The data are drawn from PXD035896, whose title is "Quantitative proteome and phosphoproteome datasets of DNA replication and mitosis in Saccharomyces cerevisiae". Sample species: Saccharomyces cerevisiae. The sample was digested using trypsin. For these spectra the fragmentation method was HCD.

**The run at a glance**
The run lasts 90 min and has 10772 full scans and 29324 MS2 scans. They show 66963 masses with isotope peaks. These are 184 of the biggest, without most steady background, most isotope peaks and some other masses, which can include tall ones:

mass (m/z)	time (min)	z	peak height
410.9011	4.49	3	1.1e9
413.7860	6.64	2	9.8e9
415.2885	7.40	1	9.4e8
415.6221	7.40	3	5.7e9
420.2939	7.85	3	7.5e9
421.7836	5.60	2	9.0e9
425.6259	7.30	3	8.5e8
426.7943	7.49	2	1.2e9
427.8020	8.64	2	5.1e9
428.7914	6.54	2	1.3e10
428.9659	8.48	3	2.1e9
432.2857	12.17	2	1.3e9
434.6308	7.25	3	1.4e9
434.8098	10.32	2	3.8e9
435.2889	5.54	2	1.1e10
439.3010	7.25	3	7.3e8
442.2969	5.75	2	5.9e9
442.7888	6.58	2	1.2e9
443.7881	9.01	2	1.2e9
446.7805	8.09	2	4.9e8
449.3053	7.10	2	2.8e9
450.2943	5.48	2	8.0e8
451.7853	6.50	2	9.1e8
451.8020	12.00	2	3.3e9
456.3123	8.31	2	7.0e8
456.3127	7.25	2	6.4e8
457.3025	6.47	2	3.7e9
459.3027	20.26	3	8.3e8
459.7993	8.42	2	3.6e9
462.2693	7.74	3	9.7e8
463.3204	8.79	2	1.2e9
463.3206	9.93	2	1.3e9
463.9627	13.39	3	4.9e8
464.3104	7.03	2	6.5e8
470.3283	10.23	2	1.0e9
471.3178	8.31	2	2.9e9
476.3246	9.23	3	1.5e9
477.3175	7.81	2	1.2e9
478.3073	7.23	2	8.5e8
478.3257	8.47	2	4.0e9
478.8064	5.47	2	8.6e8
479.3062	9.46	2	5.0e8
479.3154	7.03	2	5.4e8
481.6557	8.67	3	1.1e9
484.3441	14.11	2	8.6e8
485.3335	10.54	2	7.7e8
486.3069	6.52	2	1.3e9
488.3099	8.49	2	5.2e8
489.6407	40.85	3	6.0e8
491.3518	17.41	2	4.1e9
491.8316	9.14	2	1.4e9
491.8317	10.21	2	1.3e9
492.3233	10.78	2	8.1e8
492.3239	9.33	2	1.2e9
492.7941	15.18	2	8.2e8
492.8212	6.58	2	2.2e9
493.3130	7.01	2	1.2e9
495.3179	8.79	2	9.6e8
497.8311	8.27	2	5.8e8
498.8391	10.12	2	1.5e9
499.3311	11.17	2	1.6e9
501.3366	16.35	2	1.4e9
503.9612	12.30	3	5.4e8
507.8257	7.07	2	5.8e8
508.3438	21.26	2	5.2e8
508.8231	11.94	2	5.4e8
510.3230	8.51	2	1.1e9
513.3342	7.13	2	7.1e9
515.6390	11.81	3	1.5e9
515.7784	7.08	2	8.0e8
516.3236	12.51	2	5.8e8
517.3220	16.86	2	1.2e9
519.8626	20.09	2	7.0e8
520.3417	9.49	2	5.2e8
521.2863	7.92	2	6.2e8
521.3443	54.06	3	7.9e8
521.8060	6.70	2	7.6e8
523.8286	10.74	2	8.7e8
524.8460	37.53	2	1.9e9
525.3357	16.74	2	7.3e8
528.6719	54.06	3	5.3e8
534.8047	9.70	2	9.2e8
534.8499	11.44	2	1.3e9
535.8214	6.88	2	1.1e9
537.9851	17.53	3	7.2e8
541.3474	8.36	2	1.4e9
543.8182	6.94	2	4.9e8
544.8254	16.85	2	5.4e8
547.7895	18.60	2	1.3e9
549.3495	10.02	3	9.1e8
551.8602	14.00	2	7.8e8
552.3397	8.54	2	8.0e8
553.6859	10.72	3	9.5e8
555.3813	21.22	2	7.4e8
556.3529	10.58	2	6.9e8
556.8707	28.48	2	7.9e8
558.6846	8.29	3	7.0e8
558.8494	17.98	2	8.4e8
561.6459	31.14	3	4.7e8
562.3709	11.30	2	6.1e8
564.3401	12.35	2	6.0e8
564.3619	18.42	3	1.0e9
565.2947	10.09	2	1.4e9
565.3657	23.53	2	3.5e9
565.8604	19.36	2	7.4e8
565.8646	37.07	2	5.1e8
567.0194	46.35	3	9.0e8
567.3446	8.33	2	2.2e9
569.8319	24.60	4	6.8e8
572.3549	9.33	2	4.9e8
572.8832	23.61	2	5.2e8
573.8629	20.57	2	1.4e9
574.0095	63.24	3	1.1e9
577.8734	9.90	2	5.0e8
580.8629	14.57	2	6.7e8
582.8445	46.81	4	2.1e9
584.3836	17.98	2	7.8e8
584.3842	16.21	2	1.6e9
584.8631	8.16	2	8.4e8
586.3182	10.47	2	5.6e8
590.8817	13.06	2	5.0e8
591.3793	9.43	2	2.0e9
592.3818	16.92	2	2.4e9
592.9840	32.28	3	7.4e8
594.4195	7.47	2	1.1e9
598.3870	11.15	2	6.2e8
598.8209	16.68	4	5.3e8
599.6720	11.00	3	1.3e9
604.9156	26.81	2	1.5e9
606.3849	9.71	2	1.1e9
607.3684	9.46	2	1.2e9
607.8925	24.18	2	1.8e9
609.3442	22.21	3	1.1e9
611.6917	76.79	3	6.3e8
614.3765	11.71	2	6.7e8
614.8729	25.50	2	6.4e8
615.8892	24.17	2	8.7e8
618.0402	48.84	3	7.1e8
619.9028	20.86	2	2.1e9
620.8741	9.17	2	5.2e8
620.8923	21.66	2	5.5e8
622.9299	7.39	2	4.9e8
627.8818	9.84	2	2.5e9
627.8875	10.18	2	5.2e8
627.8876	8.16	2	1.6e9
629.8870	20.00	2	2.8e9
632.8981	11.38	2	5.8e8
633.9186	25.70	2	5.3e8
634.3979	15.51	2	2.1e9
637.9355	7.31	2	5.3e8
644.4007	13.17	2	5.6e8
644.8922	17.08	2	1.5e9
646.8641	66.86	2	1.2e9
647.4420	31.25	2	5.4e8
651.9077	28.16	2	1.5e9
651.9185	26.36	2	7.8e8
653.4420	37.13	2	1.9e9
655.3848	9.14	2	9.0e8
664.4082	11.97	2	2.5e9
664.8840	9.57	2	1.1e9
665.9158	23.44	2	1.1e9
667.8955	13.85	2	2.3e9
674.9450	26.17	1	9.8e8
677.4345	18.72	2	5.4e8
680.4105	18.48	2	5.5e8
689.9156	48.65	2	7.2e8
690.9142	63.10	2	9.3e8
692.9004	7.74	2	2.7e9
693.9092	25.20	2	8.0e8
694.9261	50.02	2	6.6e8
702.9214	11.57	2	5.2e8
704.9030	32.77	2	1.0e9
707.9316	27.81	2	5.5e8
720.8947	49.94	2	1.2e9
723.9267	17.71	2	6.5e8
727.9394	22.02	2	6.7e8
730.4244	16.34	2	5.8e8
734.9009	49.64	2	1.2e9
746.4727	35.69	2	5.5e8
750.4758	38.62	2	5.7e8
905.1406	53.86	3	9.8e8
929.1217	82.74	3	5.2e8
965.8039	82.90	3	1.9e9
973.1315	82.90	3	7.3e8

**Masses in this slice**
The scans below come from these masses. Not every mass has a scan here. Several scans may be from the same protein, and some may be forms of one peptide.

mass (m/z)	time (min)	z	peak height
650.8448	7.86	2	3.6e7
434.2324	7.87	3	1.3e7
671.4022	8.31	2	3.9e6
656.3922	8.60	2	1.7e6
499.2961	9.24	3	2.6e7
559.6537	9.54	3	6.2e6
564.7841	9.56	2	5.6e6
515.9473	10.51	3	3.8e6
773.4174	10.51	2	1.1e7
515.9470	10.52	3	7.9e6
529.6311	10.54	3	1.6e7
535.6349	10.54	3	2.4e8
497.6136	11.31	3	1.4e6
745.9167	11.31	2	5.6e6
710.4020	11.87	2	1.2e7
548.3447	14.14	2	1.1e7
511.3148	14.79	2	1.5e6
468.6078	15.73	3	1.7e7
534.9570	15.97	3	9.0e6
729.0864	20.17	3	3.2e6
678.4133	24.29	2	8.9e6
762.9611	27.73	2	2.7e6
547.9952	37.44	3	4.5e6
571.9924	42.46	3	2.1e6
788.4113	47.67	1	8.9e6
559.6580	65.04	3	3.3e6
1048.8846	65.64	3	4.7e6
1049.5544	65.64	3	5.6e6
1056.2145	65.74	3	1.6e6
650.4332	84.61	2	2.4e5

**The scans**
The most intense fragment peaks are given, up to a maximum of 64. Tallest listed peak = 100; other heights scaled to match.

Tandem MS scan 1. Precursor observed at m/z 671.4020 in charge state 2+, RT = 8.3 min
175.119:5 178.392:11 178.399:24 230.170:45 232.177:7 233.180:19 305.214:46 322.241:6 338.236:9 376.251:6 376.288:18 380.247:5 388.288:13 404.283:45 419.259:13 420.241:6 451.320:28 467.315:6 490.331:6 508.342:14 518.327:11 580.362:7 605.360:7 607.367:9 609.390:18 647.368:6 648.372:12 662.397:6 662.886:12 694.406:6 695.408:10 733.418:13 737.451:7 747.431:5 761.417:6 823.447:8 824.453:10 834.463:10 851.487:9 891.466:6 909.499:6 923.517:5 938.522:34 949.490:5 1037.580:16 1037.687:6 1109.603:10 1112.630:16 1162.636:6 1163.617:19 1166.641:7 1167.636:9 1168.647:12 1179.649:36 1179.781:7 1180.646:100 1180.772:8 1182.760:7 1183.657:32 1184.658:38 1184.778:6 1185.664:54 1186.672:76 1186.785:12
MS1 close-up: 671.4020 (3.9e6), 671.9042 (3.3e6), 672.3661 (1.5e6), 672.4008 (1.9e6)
Proposed peptides:
- (+304.21)-VSNQTGK(+304.21), probability 95%
Fragment matches: 305.214: cleaved tag; 404.283: b1; 938.522: y6; 451.320: y1; 376.288: a1; 609.390: y3; 508.342: y2; 733.418: b4; 662.886: precursor-NH3++; 834.463: b5; 851.487: y5; 605.360: b3; 737.451: y4; 490.331: y2-H2O; 662.397: precursor-H2O++

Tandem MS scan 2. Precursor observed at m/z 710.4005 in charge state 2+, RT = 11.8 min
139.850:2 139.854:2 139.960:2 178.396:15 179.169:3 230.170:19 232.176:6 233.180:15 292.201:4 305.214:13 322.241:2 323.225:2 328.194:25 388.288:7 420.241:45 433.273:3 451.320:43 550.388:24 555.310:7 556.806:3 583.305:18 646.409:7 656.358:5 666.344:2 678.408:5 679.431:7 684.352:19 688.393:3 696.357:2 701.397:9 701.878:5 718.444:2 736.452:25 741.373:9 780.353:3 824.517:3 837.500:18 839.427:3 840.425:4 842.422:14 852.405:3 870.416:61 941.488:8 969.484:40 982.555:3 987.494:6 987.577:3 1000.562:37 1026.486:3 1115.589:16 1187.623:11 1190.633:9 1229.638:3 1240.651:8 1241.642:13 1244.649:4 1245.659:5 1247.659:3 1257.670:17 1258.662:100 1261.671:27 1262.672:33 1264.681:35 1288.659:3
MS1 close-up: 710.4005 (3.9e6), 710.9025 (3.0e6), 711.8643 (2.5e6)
Proposed peptides:
- (+304.21)-DYTGEVK(+304.21), probability 99%
Fragment matches: 870.416: b5; 420.241: b1; 451.320: y1; 969.484: b6; 1000.562: y6; 736.452: y4; 550.388: y2; 684.352: b3; 583.305: b2; 837.500: y5; 842.422: a5; 305.214: cleaved tag; 701.397: precursor-H2O++; 741.373: b4; 941.488: a6; 679.431: y3; 555.310: a2; 656.358: a3; 982.555: y6-H2O; 852.405: b5-H2O; 666.344: b3-H2O; 718.444: y4-H2O

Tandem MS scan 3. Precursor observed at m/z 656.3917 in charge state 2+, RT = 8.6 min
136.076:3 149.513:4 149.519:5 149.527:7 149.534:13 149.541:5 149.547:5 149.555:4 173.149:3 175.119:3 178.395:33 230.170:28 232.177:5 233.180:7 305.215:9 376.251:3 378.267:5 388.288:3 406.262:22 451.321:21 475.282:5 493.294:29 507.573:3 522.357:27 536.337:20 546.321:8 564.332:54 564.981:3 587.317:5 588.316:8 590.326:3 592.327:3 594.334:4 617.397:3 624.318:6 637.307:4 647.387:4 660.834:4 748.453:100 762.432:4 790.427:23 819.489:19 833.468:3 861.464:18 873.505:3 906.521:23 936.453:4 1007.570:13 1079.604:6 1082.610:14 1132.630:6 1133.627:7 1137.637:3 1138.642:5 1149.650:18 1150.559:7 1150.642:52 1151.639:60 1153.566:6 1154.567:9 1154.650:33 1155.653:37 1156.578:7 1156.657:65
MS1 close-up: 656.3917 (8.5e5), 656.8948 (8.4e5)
Proposed peptides:
- (+304.21)-TSAPEAK(+304.21), probability 95%
Fragment matches: 748.453: y4; 564.332: b3; 493.294: b2; 522.357: y2; 906.521: y6; 790.427: b5; 406.262: b1; 451.321: y1; 536.337: a3; 819.489: y5; 861.464: b6; 305.215: cleaved tag; 546.321: b3-H2O; 378.267: a1; 475.282: b2-H2O; 762.432: a5; 647.387: precursor-H2O++; 833.468: a6

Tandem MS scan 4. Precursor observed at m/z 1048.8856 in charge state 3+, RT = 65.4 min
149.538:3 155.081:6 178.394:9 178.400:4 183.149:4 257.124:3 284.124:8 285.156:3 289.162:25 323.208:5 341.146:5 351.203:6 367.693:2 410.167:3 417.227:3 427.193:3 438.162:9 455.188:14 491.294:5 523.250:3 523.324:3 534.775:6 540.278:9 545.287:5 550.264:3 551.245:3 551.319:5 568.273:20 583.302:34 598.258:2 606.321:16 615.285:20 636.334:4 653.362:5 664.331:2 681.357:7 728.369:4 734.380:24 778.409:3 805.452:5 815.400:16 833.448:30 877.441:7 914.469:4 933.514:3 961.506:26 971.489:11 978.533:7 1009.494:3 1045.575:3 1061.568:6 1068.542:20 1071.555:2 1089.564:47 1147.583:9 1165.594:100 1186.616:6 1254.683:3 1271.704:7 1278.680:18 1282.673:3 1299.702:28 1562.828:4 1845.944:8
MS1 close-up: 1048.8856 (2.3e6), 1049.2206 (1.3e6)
Proposed peptides:
- (+304.21)-WDQVQQPLPGEGNILPPGVSLPNDGGR, probability 99%
Fragment matches: 1165.594: y12; 1089.564: b6; 583.302: y12++; 833.448: b4; 1299.702: b8; 961.506: b5; 289.162: y3; 734.380: b3; 615.285: y6; 1068.542: y11; 568.273: PGEGNI internal; 1278.680: y13; 606.321: b2; 815.400: y8; 455.188: PGEGN internal; 971.489: y10; 1147.583: y12-H2O; 284.124: PGE internal; 1845.944: y19; 1271.704: a8; 534.775: y11++; 1061.568: a6; 155.081: PG internal; 1186.616: b7; 351.203: PPGV internal; 805.452: a4; 491.294: b1; 341.146: PGEG internal; 551.319: PPGVSL internal; 728.369: y7; 1562.828: y16; 914.469: y9; 257.124: QQ internal; 1282.673: b8-NH3; 933.514: a5; 285.156: GNI internal; 598.258: y6-NH3; 1071.555: b6-H2O

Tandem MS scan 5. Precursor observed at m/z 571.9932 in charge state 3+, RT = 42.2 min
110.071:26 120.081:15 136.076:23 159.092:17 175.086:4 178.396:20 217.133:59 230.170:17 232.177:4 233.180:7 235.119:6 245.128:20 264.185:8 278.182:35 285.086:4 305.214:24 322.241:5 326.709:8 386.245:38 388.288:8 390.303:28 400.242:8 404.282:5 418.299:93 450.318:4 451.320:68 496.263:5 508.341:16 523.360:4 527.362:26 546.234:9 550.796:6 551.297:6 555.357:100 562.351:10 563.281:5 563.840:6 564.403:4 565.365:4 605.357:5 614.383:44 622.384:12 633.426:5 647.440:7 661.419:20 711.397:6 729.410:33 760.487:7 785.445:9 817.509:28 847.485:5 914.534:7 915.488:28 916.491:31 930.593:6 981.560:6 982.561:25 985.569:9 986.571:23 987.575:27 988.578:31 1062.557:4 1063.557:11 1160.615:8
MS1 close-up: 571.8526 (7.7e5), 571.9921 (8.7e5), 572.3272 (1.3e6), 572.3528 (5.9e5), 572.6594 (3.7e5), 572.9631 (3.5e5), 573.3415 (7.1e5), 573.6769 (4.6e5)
Proposed peptides:
- (+304.21)-IHPFWDYK(+304.21), probability 99%
Fragment matches: 555.357: b2; 418.299: b1; 451.320: y1; 217.133: PF-CO internal; 614.383: y2; 278.182: b2++; 729.410: y3; 916.491: y4 isotope; 390.303: a1; 915.488: y4; 110.071: Imm-H; 527.362: a2; 305.214: cleaved tag; 136.076: Imm-Y; 245.128: PF internal; 159.092: Imm-W; 120.081: Imm-F; 546.234: PFWD internal; 400.242: b4++; 326.709: b3++; 551.297: b6++ isotope; 711.397: y3-H2O; 550.796: b6++; 235.119: HP internal; 1062.557: y5

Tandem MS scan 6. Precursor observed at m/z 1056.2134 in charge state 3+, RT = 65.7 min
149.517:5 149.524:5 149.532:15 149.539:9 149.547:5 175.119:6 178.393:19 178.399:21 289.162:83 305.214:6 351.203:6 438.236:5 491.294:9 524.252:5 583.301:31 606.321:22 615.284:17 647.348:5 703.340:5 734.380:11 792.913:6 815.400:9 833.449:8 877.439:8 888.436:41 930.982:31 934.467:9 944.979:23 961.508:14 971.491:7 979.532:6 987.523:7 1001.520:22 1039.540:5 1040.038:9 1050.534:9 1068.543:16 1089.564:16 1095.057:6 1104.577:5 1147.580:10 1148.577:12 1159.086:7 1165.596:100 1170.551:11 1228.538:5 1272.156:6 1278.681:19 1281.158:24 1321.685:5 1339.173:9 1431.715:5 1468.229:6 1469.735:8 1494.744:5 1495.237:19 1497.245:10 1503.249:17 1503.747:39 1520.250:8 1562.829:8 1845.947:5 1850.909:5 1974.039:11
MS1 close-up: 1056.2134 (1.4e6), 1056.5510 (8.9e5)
Against scan 4, the neutral mass is about 21.98 Da heavier. Shared peaks include that scan's y6, y8, y10, y11, y12, y12++, y13 and y16.
Proposed peptides:
- (+304.21)-WDQVQQPLPGEGNILPPGVSLPNDGGR, carrying a sodium ion in place of a proton (+21.982 Da) at an undetermined site, probability 90%
Fragment matches: 1165.596: y12; 289.162: y3; 583.301: y12++; 1281.158: y25++; 606.321: b2; 1278.681: y13; 615.284: y6; 1068.543: y11; 1089.564: b6; 961.508: b5; 1148.577: y12-NH3; 734.380: b3; 1147.580: y12-H2O; 934.467: y19++; 1040.038: y21++ isotope; 1050.534: precursor-NH3+++; 815.400: y8; 491.294: b1; 833.449: b4; 1562.829: y16; 971.491: y10; 1159.086: y23-NH3++; 1272.156: y25-H2O++; 351.203: PPGV internal; 1095.057: y22-NH3++; 175.119: y1; 305.214: cleaved tag; 1850.909: y19-NH3; 438.236: PPGVS internal; 1039.540: y21++

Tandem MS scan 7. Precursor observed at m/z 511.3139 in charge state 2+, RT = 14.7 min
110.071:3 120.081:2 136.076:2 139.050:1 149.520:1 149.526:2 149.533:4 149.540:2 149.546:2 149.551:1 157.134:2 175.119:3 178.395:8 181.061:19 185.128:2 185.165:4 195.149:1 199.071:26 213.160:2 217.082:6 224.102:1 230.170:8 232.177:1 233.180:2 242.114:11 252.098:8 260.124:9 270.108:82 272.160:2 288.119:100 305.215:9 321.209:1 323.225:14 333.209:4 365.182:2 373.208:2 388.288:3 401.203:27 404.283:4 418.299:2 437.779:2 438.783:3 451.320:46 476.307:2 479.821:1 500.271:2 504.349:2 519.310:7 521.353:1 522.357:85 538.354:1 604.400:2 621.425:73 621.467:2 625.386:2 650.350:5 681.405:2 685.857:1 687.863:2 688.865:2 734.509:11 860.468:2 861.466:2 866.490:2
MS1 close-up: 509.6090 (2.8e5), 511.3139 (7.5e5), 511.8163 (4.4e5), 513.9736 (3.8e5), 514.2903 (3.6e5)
Proposed peptides:
- (+42.01)-SSAIVAK(+304.21), probability 99%
Fragment matches: 288.119: b3; 522.357: y2; 270.108: b3-H2O; 621.425: y3; 451.320: y1; 401.203: b4; 199.071: b2-H2O; 734.509: y4; 305.215: cleaved tag; 260.124: a3; 217.082: b2; 185.165: IV-CO internal; 373.208: a4; 500.271: b5; 272.160: SAI internal; 185.128: AI internal; 604.400: y3-NH3; 504.349: y2-H2O; 157.134: AI-CO internal; 213.160: IV internal

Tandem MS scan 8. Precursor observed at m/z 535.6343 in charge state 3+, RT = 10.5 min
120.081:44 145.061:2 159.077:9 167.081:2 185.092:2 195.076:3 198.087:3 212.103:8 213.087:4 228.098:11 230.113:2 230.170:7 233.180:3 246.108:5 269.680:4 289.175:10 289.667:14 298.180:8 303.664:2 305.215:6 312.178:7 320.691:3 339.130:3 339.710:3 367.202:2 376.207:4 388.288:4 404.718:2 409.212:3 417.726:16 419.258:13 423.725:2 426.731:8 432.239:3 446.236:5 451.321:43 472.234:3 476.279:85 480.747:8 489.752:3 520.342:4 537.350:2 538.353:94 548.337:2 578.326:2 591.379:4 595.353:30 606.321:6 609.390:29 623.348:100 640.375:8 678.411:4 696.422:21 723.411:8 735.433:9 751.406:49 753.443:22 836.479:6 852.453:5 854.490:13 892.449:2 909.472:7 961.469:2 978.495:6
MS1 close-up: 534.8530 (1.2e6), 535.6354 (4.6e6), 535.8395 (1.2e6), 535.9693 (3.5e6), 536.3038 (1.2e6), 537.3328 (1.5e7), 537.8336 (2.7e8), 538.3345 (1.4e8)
Proposed peptides:
- (+304.21)-NGFQTGSASK(+304.21), probability 99%
Fragment matches: 623.348: b3; 538.353: y2; 476.279: b2; 751.406: b4; 120.081: Imm-F; 451.321: y1; 595.353: a3; 609.390: y3; 753.443: y5; 696.422: y4; 854.490: y6; 419.258: b1; 228.098: TGS-H2O internal; 159.077: TG internal; 735.433: y5-H2O; 723.411: a4; 212.103: QT-H2O internal; 909.472: b6; 305.215: cleaved tag; 978.495: b7-H2O; 836.479: y6-H2O; 606.321: b3-NH3; 852.453: b5; 246.108: TGS internal; 269.680: y2++; 678.411: y4-H2O; 591.379: y3-H2O; 520.342: y2-H2O; 339.710: y4-H2O++; 892.449: b6-NH3; 230.113: QT internal; 145.061: GS internal

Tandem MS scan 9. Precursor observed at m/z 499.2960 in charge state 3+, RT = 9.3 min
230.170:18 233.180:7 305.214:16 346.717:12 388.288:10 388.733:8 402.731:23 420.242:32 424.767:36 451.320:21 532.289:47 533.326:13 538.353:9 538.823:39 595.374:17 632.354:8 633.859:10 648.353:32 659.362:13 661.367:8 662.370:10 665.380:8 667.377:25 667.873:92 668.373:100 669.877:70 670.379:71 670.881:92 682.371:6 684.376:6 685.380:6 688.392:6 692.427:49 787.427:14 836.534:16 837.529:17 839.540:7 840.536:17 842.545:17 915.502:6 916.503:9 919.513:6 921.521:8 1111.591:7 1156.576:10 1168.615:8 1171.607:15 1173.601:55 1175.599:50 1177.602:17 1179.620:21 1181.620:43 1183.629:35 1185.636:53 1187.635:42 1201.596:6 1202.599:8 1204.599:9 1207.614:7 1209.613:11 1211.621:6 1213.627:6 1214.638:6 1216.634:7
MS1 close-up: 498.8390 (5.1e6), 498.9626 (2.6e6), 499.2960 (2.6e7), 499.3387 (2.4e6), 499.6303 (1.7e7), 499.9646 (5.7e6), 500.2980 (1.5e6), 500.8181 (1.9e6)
Proposed peptides:
- (+304.21)-DLDRPGSK(+304.21), probability 99%
Fragment matches: 692.427: y4; 538.823: y7++; 424.767: y5++; 420.242: b1; 648.353: b3; 402.731: b4++; 451.320: y1; 595.374: y3; 305.214: cleaved tag; 787.427: b4-NH3; 533.326: b2; 346.717: y4++; 538.353: y2

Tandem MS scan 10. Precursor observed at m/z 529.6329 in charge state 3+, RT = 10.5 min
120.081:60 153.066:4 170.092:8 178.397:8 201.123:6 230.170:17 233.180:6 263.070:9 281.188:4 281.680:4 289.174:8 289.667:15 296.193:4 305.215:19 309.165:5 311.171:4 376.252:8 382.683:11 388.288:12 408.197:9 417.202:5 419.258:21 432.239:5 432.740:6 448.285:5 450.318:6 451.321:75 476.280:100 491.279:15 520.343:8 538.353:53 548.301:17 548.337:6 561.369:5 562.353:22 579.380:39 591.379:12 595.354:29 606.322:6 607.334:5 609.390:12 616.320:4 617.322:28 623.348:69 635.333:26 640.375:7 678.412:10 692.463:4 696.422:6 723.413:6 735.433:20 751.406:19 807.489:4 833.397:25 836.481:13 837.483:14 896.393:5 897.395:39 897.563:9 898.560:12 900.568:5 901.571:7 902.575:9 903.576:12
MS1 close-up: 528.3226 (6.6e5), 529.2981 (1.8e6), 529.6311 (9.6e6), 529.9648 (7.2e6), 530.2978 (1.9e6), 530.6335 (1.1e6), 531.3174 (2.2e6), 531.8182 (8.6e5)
Proposed peptides: none found

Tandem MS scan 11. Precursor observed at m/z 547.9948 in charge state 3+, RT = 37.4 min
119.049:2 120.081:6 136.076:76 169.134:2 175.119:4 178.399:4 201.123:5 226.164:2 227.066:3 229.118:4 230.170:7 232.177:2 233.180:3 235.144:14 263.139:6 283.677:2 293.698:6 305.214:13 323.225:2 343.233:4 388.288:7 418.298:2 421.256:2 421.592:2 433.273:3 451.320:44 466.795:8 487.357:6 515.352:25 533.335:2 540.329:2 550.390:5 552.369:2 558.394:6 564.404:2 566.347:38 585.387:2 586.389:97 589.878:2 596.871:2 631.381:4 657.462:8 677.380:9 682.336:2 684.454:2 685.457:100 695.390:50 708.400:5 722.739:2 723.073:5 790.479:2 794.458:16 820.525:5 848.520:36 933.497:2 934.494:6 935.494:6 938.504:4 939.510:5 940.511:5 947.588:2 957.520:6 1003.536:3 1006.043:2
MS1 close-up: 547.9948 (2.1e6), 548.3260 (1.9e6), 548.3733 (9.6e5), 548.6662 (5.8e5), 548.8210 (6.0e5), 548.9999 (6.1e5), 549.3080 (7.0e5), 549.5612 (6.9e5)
Proposed peptides:
- (+304.21)-PIAVYVEDK(+304.21), probability 99%
Fragment matches: 685.457: b4; 586.389: b3; 136.076: Imm-Y; 695.390: y3; 451.320: y1; 566.347: y2; 848.520: b5; 515.352: b2; 794.458: y4; 235.144: VY-CO internal; 305.214: cleaved tag; 677.380: y3-H2O; 657.462: a4; 957.520: y5; 558.394: a3; 263.139: VY internal; 487.357: a2; 940.511: y5-H2O isotope; 820.525: a5; 201.123: VE-CO internal; 939.510: y5-H2O; 229.118: VE internal; 283.677: y2++; 947.588: b6; 226.164: y1++

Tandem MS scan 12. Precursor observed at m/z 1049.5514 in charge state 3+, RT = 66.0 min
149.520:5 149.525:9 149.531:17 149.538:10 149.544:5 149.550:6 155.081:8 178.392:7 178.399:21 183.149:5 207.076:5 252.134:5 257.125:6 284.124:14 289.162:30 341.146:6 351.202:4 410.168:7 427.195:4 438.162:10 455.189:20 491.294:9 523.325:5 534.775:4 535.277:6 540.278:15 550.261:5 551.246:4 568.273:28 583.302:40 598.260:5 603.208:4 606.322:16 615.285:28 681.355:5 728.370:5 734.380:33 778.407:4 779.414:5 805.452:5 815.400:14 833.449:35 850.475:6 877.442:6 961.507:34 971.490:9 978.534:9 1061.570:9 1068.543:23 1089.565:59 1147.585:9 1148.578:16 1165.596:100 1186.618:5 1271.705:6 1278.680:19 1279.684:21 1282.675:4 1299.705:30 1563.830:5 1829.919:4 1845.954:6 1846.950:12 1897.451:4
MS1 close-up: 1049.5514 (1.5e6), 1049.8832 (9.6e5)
Proposed peptides:
- (+304.21)-WDQVQQPLPGEGNILPPGVSLPNDGGR as its M+2 isotope, probability 90%
- (+304.21)-WDQVQQPLPGEGN(+0.98)ILPPGVSLPNDGGR as its M+1 isotope, probability 10%
Fragment matches, assuming the first: 1165.596: y12; 1089.565: b6; 583.302: y12++; 833.449: b4; 961.507: b5; 734.380: b3; 289.162: y3; 1299.705: b8; 568.273: PGEGNI internal; 615.285: y6; 1068.543: y11; 1279.684: y13 isotope; 455.189: PGEGN internal; 1278.680: y13; 1148.578: y12-NH3; 606.322: b2; 815.400: y8; 284.124: PGE internal; 1846.950: y19 isotope; 1147.585: y12-H2O; 971.490: y10; 491.294: b1; 1061.570: a6; 155.081: PG internal; 535.277: y11++ isotope; 257.125: QQ internal; 1271.705: a8; 1845.954: y19; 341.146: PGEG internal; 805.452: a4; 728.370: y7; 598.260: y6-NH3; 1186.618: b7; 252.134: PPG internal; 534.775: y11++; 351.202: PPGV internal; 1282.675: b8-NH3

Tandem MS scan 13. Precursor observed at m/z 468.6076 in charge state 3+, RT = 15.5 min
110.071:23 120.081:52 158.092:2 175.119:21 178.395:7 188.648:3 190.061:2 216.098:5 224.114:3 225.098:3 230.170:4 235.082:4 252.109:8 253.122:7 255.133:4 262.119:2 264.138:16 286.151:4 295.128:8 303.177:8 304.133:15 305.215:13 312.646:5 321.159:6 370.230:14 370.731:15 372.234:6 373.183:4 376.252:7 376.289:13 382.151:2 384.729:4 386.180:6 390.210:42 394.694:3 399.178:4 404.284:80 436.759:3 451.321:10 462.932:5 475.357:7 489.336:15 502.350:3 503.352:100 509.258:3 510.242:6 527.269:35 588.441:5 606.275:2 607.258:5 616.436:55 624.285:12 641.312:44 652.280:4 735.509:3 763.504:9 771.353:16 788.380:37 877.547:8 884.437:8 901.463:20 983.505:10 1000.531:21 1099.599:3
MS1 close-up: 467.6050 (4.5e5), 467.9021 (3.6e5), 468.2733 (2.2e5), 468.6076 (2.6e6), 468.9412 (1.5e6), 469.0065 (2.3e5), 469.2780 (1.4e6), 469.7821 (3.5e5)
Proposed peptides:
- (+304.21)-VVLFNHSQR, probability 99%
Fragment matches: 503.352: b2; 404.284: b1; 616.436: b3; 120.081: Imm-F; 641.312: y5; 390.210: y3; 788.380: y6; 527.269: y4; 110.071: Imm-H; 1000.531: y8; 175.119: y1; 901.463: y7; 771.353: y6-NH3; 264.138: y4++; 376.289: a1; 305.215: cleaved tag; 624.285: y5-NH3; 983.505: y8-NH3; 763.504: b4; 252.109: NH internal; 877.547: b5; 303.177: y2; 884.437: y7-NH3; 475.357: a2; 321.159: y5++; 386.180: y6-NH3++; 510.242: y4-NH3; 462.932: precursor-NH3+++; 588.441: a3; 312.646: y5-NH3++; 216.098: SQ internal; 255.133: y4-H2O++; 373.183: y3-NH3; 286.151: y2-NH3; 399.178: FNH internal; 225.098: HS internal; 735.509: a4; 224.114: NH-CO internal; 394.694: y6++; 509.258: y4-H2O; 158.092: y1-NH3; 262.119: FN internal

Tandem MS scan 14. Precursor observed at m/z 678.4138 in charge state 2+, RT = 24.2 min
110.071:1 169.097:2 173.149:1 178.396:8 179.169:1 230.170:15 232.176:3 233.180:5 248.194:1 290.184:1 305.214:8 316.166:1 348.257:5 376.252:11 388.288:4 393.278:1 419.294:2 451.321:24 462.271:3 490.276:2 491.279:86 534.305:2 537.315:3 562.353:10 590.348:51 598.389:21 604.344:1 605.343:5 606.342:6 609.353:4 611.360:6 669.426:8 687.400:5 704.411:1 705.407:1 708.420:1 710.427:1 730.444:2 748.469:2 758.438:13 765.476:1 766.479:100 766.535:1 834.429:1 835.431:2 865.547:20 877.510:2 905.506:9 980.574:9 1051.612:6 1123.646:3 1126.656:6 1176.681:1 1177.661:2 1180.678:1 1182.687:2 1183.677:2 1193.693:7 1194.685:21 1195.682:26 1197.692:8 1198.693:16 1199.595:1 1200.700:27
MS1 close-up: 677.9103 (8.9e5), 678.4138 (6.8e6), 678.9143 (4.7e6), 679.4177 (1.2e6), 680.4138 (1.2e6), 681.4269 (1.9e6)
Proposed peptides:
- (+304.21)-ADVPAFK(+304.21), probability 99%
Fragment matches: 766.479: y4; 491.279: b2; 590.348: b3; 451.321: y1; 598.389: y2; 865.547: y5; 758.438: b5; 376.252: b1; 562.353: a3; 905.506: b6; 980.574: y6; 305.214: cleaved tag; 669.426: y3; 348.257: a1; 687.400: b4; 877.510: a6; 730.444: a5; 748.469: y4-H2O; 169.097: PA internal; 316.166: PAF internal

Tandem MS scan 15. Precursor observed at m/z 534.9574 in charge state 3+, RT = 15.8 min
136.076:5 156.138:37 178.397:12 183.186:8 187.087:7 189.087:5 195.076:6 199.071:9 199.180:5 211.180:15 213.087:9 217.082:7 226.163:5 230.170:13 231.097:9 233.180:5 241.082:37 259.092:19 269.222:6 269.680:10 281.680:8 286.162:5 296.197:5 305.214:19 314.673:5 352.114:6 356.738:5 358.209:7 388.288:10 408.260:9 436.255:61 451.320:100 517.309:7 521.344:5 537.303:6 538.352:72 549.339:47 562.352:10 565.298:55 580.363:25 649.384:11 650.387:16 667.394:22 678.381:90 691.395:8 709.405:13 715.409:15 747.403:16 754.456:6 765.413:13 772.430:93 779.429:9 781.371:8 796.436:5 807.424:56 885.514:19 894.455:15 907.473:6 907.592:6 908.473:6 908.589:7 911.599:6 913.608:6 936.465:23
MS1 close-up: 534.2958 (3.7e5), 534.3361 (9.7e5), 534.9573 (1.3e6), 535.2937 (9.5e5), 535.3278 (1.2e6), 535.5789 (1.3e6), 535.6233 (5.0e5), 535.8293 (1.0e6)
Proposed peptides:
- (+304.21)-MLEEEESK(+304.21), probability 98%
Fragment matches: 451.320: y1; 678.381: b3; 538.352: y2; 436.255: b1; 807.424: b4; 549.339: b2; 241.082: EE-H2O internal; 936.465: b5; 667.394: y3; 259.092: EE internal; 305.214: cleaved tag; 650.387: a3; 649.384: y3-H2O; 269.680: y2++; 199.071: ES-H2O internal; 231.097: EE-CO internal; 408.260: a1; 779.429: a4; 217.082: ES internal; 908.473: a5; 907.473: y5-H2O; 226.163: y1++; 189.087: ES-CO internal; 521.344: a2; 796.436: y4

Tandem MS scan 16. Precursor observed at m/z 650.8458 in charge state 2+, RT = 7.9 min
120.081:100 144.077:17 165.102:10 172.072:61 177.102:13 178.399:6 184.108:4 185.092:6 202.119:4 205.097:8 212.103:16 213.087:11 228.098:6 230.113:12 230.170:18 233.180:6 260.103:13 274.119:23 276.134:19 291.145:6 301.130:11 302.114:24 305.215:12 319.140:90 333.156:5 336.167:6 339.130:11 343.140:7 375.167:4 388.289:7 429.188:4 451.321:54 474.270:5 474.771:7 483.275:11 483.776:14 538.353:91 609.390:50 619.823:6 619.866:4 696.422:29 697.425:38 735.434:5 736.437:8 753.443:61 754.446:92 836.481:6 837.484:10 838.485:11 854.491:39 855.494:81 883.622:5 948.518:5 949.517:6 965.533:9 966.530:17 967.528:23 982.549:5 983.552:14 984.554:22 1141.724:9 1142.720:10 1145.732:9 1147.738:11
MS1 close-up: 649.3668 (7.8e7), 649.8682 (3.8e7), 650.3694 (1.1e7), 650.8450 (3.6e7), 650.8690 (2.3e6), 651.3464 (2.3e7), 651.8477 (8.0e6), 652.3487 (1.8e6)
Relative to scan 8, the neutral mass is about 304.20 Da lighter. Shared peaks include scan 8's y1, y2, y3, y4, y5 and y6. Moved by the same mass: that scan's b2 to 172.072, b3 to 319.140.
Proposed peptides:
- NGFQTGSASK(+304.21), probability 99%
Fragment matches: 120.081: Imm-F; 538.353: y2; 319.140: b3; 172.072: b2; 753.443: y5; 451.321: y1; 609.390: y3; 854.491: y6; 696.422: y4; 302.114: b3-NH3; 276.134: FQ internal; 144.077: a2; 212.103: QT-H2O internal; 177.102: GF-CO internal; 305.215: cleaved tag; 230.113: QT internal; 301.130: b3-H2O; 205.097: GF internal; 291.145: a3; 836.481: y6-H2O; 735.434: y5-H2O; 333.156: GFQ internal; 982.549: y7; 202.119: QT-CO internal; 429.188: b4-H2O

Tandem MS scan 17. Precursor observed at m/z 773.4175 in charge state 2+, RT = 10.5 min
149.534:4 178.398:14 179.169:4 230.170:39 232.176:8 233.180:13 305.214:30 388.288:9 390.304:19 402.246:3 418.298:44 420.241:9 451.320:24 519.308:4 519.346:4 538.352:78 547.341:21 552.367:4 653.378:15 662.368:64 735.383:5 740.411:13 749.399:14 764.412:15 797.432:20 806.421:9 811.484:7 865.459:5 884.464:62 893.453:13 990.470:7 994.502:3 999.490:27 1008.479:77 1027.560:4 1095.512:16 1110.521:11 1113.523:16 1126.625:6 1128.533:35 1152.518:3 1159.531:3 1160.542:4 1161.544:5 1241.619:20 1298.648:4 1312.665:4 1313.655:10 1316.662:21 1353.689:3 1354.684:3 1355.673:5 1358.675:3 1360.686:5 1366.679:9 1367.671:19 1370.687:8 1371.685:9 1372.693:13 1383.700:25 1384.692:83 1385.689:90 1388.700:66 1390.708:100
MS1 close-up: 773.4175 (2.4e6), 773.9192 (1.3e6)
Proposed peptides:
- (+304.21)-LEDSGSDSK(+304.21), probability 99%
Fragment matches: 538.352: y2; 1008.479: b7; 662.368: b3; 884.464: y6; 418.298: b1; 1128.533: y8; 305.214: cleaved tag; 999.490: y7; 451.320: y1; 547.341: b2; 797.432: y5; 390.304: a1; 1095.512: b8; 764.412: precursor-H2O++; 653.378: y3; 749.399: b4; 740.411: y4; 893.453: b6; 1110.521: y8-H2O; 806.421: b5; 990.470: b7-H2O; 865.459: a6; 519.346: a2

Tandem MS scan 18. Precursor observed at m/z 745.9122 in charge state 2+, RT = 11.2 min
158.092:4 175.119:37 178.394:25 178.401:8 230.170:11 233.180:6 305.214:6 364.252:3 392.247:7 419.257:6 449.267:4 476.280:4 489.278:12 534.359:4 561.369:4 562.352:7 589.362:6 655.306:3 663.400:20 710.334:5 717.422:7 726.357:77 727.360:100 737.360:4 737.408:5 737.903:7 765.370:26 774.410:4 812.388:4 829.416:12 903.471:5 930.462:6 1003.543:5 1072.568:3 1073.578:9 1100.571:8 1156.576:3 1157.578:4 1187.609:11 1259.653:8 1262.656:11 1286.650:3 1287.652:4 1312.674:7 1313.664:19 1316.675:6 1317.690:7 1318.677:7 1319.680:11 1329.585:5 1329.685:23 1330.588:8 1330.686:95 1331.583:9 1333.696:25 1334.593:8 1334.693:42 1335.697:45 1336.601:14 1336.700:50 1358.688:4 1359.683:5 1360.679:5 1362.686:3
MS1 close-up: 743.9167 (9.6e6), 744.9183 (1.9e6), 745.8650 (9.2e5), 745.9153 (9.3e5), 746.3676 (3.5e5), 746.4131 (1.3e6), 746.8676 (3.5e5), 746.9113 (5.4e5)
Proposed peptides:
- (+304.21)-NGIQTGAGVVDR, probability 90%
Fragment matches: 175.119: y1; 737.903: precursor-NH3++ isotope; 717.422: b4; 419.257: b1; 305.214: cleaved tag; 589.362: b3; 1003.543: b8; 737.408: precursor-NH3++; 774.410: y8; 158.092: y1-NH3; 476.280: b2; 561.369: a3; 1072.568: y11

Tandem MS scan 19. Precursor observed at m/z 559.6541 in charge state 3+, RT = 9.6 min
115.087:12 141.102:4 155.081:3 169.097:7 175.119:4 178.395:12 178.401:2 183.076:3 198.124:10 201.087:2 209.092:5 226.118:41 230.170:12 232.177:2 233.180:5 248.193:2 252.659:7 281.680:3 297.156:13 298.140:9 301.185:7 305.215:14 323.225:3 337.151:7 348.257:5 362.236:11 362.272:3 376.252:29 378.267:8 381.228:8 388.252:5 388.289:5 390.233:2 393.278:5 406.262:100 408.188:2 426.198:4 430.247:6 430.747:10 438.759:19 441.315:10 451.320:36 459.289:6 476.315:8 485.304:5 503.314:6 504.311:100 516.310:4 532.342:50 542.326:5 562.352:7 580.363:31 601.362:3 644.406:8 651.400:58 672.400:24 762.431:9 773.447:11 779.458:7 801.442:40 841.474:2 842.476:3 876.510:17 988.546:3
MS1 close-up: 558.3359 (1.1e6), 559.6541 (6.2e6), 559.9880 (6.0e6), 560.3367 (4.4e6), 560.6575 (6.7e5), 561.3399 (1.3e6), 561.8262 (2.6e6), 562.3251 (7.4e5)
Proposed peptides:
- (+304.21)-AQPAEPQAEK(+304.21), probability 99%
Fragment matches: 504.311: b2; 651.400: y3; 226.118: QP internal; 801.442: b5; 451.320: y1; 580.363: y2; 376.252: b1; 672.400: b4; 438.759: y5++; 876.510: y5; 305.215: cleaved tag; 297.156: QPA internal; 773.447: a5; 198.124: QP-CO internal; 298.140: PAE internal; 762.431: y4-NH3; 381.228: y4-H2O++; 476.315: a2; 644.406: a4; 779.458: y4; 562.352: y2-H2O; 169.097: PA internal; 430.247: y5-NH3++; 348.257: a1; 141.102: PA-CO internal; 426.198: QPAE internal; 183.076: AE-H2O internal; 601.362: b3; 281.680: y2-H2O++; 390.233: y4++; 201.087: AE internal

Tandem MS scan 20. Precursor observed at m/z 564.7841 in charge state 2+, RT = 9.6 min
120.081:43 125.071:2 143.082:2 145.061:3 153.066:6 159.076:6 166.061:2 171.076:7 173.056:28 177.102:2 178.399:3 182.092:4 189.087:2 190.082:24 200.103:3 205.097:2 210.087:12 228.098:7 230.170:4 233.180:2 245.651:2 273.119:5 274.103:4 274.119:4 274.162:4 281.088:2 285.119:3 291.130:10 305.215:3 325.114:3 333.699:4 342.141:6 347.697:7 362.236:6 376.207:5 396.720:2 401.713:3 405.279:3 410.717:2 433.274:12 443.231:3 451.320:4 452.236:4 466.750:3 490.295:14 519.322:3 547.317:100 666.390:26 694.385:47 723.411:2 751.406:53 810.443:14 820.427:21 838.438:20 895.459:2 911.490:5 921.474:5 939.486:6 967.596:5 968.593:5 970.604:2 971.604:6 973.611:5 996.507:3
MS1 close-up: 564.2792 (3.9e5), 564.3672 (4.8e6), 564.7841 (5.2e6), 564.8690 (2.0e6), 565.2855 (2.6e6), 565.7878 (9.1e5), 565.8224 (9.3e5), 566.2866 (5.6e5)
Proposed peptides:
- (+304.21)-GAGGFGSTGN, probability 99%
Fragment matches: 547.317: b4; 751.406: b6; 694.385: b5; 120.081: Imm-F; 173.056: y2-NH3; 666.390: a5; 190.082: y2; 820.427: b7-H2O; 838.438: b7; 810.443: a7; 490.295: b3; 433.274: b2; 291.130: y3; 171.076: ST-H2O internal; 362.236: b1; 939.486: b8; 159.076: TG internal; 273.119: y3-H2O; 911.490: a8; 921.474: b8-H2O; 274.103: y3-NH3; 405.279: a2; 305.215: cleaved tag; 519.322: a4; 996.507: b9; 145.061: GS internal; 205.097: GF internal; 723.411: a6; 177.102: GF-CO internal; 189.087: ST internal

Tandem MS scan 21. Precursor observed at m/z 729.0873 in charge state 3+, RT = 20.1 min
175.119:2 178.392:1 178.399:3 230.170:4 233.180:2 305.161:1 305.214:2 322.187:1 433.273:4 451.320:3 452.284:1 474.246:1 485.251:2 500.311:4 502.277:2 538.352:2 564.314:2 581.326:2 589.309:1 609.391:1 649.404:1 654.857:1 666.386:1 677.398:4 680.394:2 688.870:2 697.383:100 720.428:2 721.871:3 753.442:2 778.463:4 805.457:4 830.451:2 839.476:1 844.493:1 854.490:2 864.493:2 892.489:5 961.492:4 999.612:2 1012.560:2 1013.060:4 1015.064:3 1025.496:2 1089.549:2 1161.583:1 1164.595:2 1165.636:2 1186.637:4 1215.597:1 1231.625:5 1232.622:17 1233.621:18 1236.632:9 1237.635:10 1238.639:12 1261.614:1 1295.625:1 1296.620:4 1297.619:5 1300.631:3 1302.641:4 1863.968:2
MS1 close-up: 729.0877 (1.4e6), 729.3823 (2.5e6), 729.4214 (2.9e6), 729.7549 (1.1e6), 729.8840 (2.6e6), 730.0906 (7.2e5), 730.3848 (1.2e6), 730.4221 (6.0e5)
Against scan 8, the neutral mass is about 580.36 Da heavier. Recurring here: that scan's y1, y2, y3, y5 and y6. Shifted by that mass: that scan's b1 to 999.612 (b3 here).
Proposed peptides:
- (+304.21)-FK(+304.21)N(+0.98)GFQTGSASK(+304.21), probability 80%
Fragment matches: 1186.637: y9; 500.311: b3++; 451.320: y1; 305.214: cleaved tag; 753.442: y5; 538.352: y2; 999.612: b3; 854.490: y6; 452.284: b1; 609.391: y3; 666.386: b6++

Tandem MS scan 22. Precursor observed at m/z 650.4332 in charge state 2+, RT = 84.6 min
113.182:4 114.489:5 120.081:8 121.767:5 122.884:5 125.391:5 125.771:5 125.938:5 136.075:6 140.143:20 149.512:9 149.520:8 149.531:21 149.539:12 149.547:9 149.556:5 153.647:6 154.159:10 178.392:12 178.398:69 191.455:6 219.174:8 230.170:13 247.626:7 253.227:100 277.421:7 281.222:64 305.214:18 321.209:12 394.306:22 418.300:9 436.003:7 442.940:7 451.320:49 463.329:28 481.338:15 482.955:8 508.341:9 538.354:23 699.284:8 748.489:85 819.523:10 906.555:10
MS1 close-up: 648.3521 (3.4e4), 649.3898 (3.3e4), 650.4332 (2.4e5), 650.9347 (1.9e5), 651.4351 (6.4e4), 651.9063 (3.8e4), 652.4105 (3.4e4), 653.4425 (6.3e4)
Proposed peptides: unidentified

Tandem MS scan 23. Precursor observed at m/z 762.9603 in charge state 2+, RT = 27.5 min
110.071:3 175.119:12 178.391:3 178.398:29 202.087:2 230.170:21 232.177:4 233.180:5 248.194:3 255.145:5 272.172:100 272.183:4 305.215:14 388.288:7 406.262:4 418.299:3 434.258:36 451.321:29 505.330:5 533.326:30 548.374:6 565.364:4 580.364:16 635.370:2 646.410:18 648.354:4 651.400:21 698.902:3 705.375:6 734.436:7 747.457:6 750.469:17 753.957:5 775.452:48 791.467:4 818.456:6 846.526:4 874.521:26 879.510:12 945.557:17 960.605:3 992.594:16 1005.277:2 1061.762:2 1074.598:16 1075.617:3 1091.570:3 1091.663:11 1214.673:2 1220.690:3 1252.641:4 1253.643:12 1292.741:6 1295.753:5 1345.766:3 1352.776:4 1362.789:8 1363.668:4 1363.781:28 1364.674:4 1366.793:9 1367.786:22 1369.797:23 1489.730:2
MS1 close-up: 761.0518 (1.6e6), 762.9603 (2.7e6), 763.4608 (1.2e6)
Proposed peptides:
- (+304.21)-EVLEVAEK(+304.21), probability 99%
Fragment matches: 775.452: b4; 434.258: b1; 533.326: b2; 451.321: y1; 874.521: b5; 651.400: y3; 646.410: b3; 750.469: y4; 945.557: b6; 992.594: y6; 1074.598: b7; 580.364: y2; 305.215: cleaved tag; 879.510: y5; 1091.663: y7; 747.457: a4; 753.957: precursor-H2O++; 505.330: a2; 846.526: a5; 406.262: a1

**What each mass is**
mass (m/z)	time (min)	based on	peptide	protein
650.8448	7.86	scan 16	NGFQTGSASK(+304.21)	RPL37A
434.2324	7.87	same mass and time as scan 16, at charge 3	NGFQTGSASK(+304.21)	RPL37A
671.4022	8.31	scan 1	(+304.21)-VSNQTGK(+304.21)	MRPS5
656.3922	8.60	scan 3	(+304.21)-TSAPEAK(+304.21)	LAT1
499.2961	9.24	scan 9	(+304.21)-DLDRPGSK(+304.21)	RPL3
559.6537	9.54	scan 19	(+304.21)-AQPAEPQAEK(+304.21)	LAT1
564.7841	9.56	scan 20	(+304.21)-GAGGFGSTGN	DUT1
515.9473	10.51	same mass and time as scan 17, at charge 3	(+304.21)-LEDSGSDSK(+304.21)	LAT1
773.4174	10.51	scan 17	(+304.21)-LEDSGSDSK(+304.21)	LAT1
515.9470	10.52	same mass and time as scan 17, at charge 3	(+304.21)-LEDSGSDSK(+304.21)	LAT1
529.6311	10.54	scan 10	not assigned	-
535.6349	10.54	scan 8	(+304.21)-NGFQTGSASK(+304.21)	RPL37A
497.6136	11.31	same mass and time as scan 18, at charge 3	(+304.21)-NGIQTGAGVVDR	DUT1
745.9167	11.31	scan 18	(+304.21)-NGIQTGAGVVDR	DUT1
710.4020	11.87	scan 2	(+304.21)-DYTGEVK(+304.21)	DUT1
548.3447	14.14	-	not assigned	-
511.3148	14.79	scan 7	(+42.01)-SSAIVAK(+304.21)	YLR179C
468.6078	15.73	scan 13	(+304.21)-VVLFNHSQR	DUT1
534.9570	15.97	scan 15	(+304.21)-MLEEEESK(+304.21)	DOT5
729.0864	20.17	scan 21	(+304.21)-FK(+304.21)N(+0.98)GFQTGSASK(+304.21) (uncertain)	RPL37A, if the peptide is right
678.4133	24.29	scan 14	(+304.21)-ADVPAFK(+304.21)	LAT1
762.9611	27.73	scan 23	(+304.21)-EVLEVAEK(+304.21)	DOT5
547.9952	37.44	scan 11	(+304.21)-PIAVYVEDK(+304.21)	LAT1
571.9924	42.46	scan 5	(+304.21)-IHPFWDYK(+304.21)	MRPS5
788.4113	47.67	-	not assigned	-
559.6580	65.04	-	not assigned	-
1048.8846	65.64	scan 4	(+304.21)-WDQVQQPLPGEGNILPPGVSLPNDGGR	MRPS5
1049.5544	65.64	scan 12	(+304.21)-WDQVQQPLPGEGNILPPGVSLPNDGGR as its M+2 isotope	MRPS5
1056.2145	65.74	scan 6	(+304.21)-WDQVQQPLPGEGNILPPGVSLPNDGGR, carrying a sodium ion in place of a proton (+21.982 Da) at an undetermined site	MRPS5
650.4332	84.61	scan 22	not assigned	-

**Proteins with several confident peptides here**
- Scans 1, 4, 5, 6 and 12: 3 peptides of Small ribosomal subunit protein uS5m (MRPS5, P33759). These scans cover residues 65-72, 92-118 and 154-160 of its 307 residues.
- Scans 2, 13, 18 and 20: 4 peptides of Deoxyuridine 5'-triphosphate nucleotidohydrolase (DUT1, P33317). These scans cover residues 75-102 and 138-147 of its 147 residues.
- Scans 3, 11, 14, 17 and 19: 5 peptides of Dihydrolipoyllysine-residue acetyltransferase component of pyruvate dehydrogenase complex, mitochondrial (LAT1, P12695). These scans cover residues 105-120, 124-132, 137-146 and 157-163 of its 482 residues.
- Scans 15 and 23: 2 peptides of Peroxiredoxin DOT5 (DOT5, P40553). These scans cover residues 17-24 and 204-211 of its 215 residues.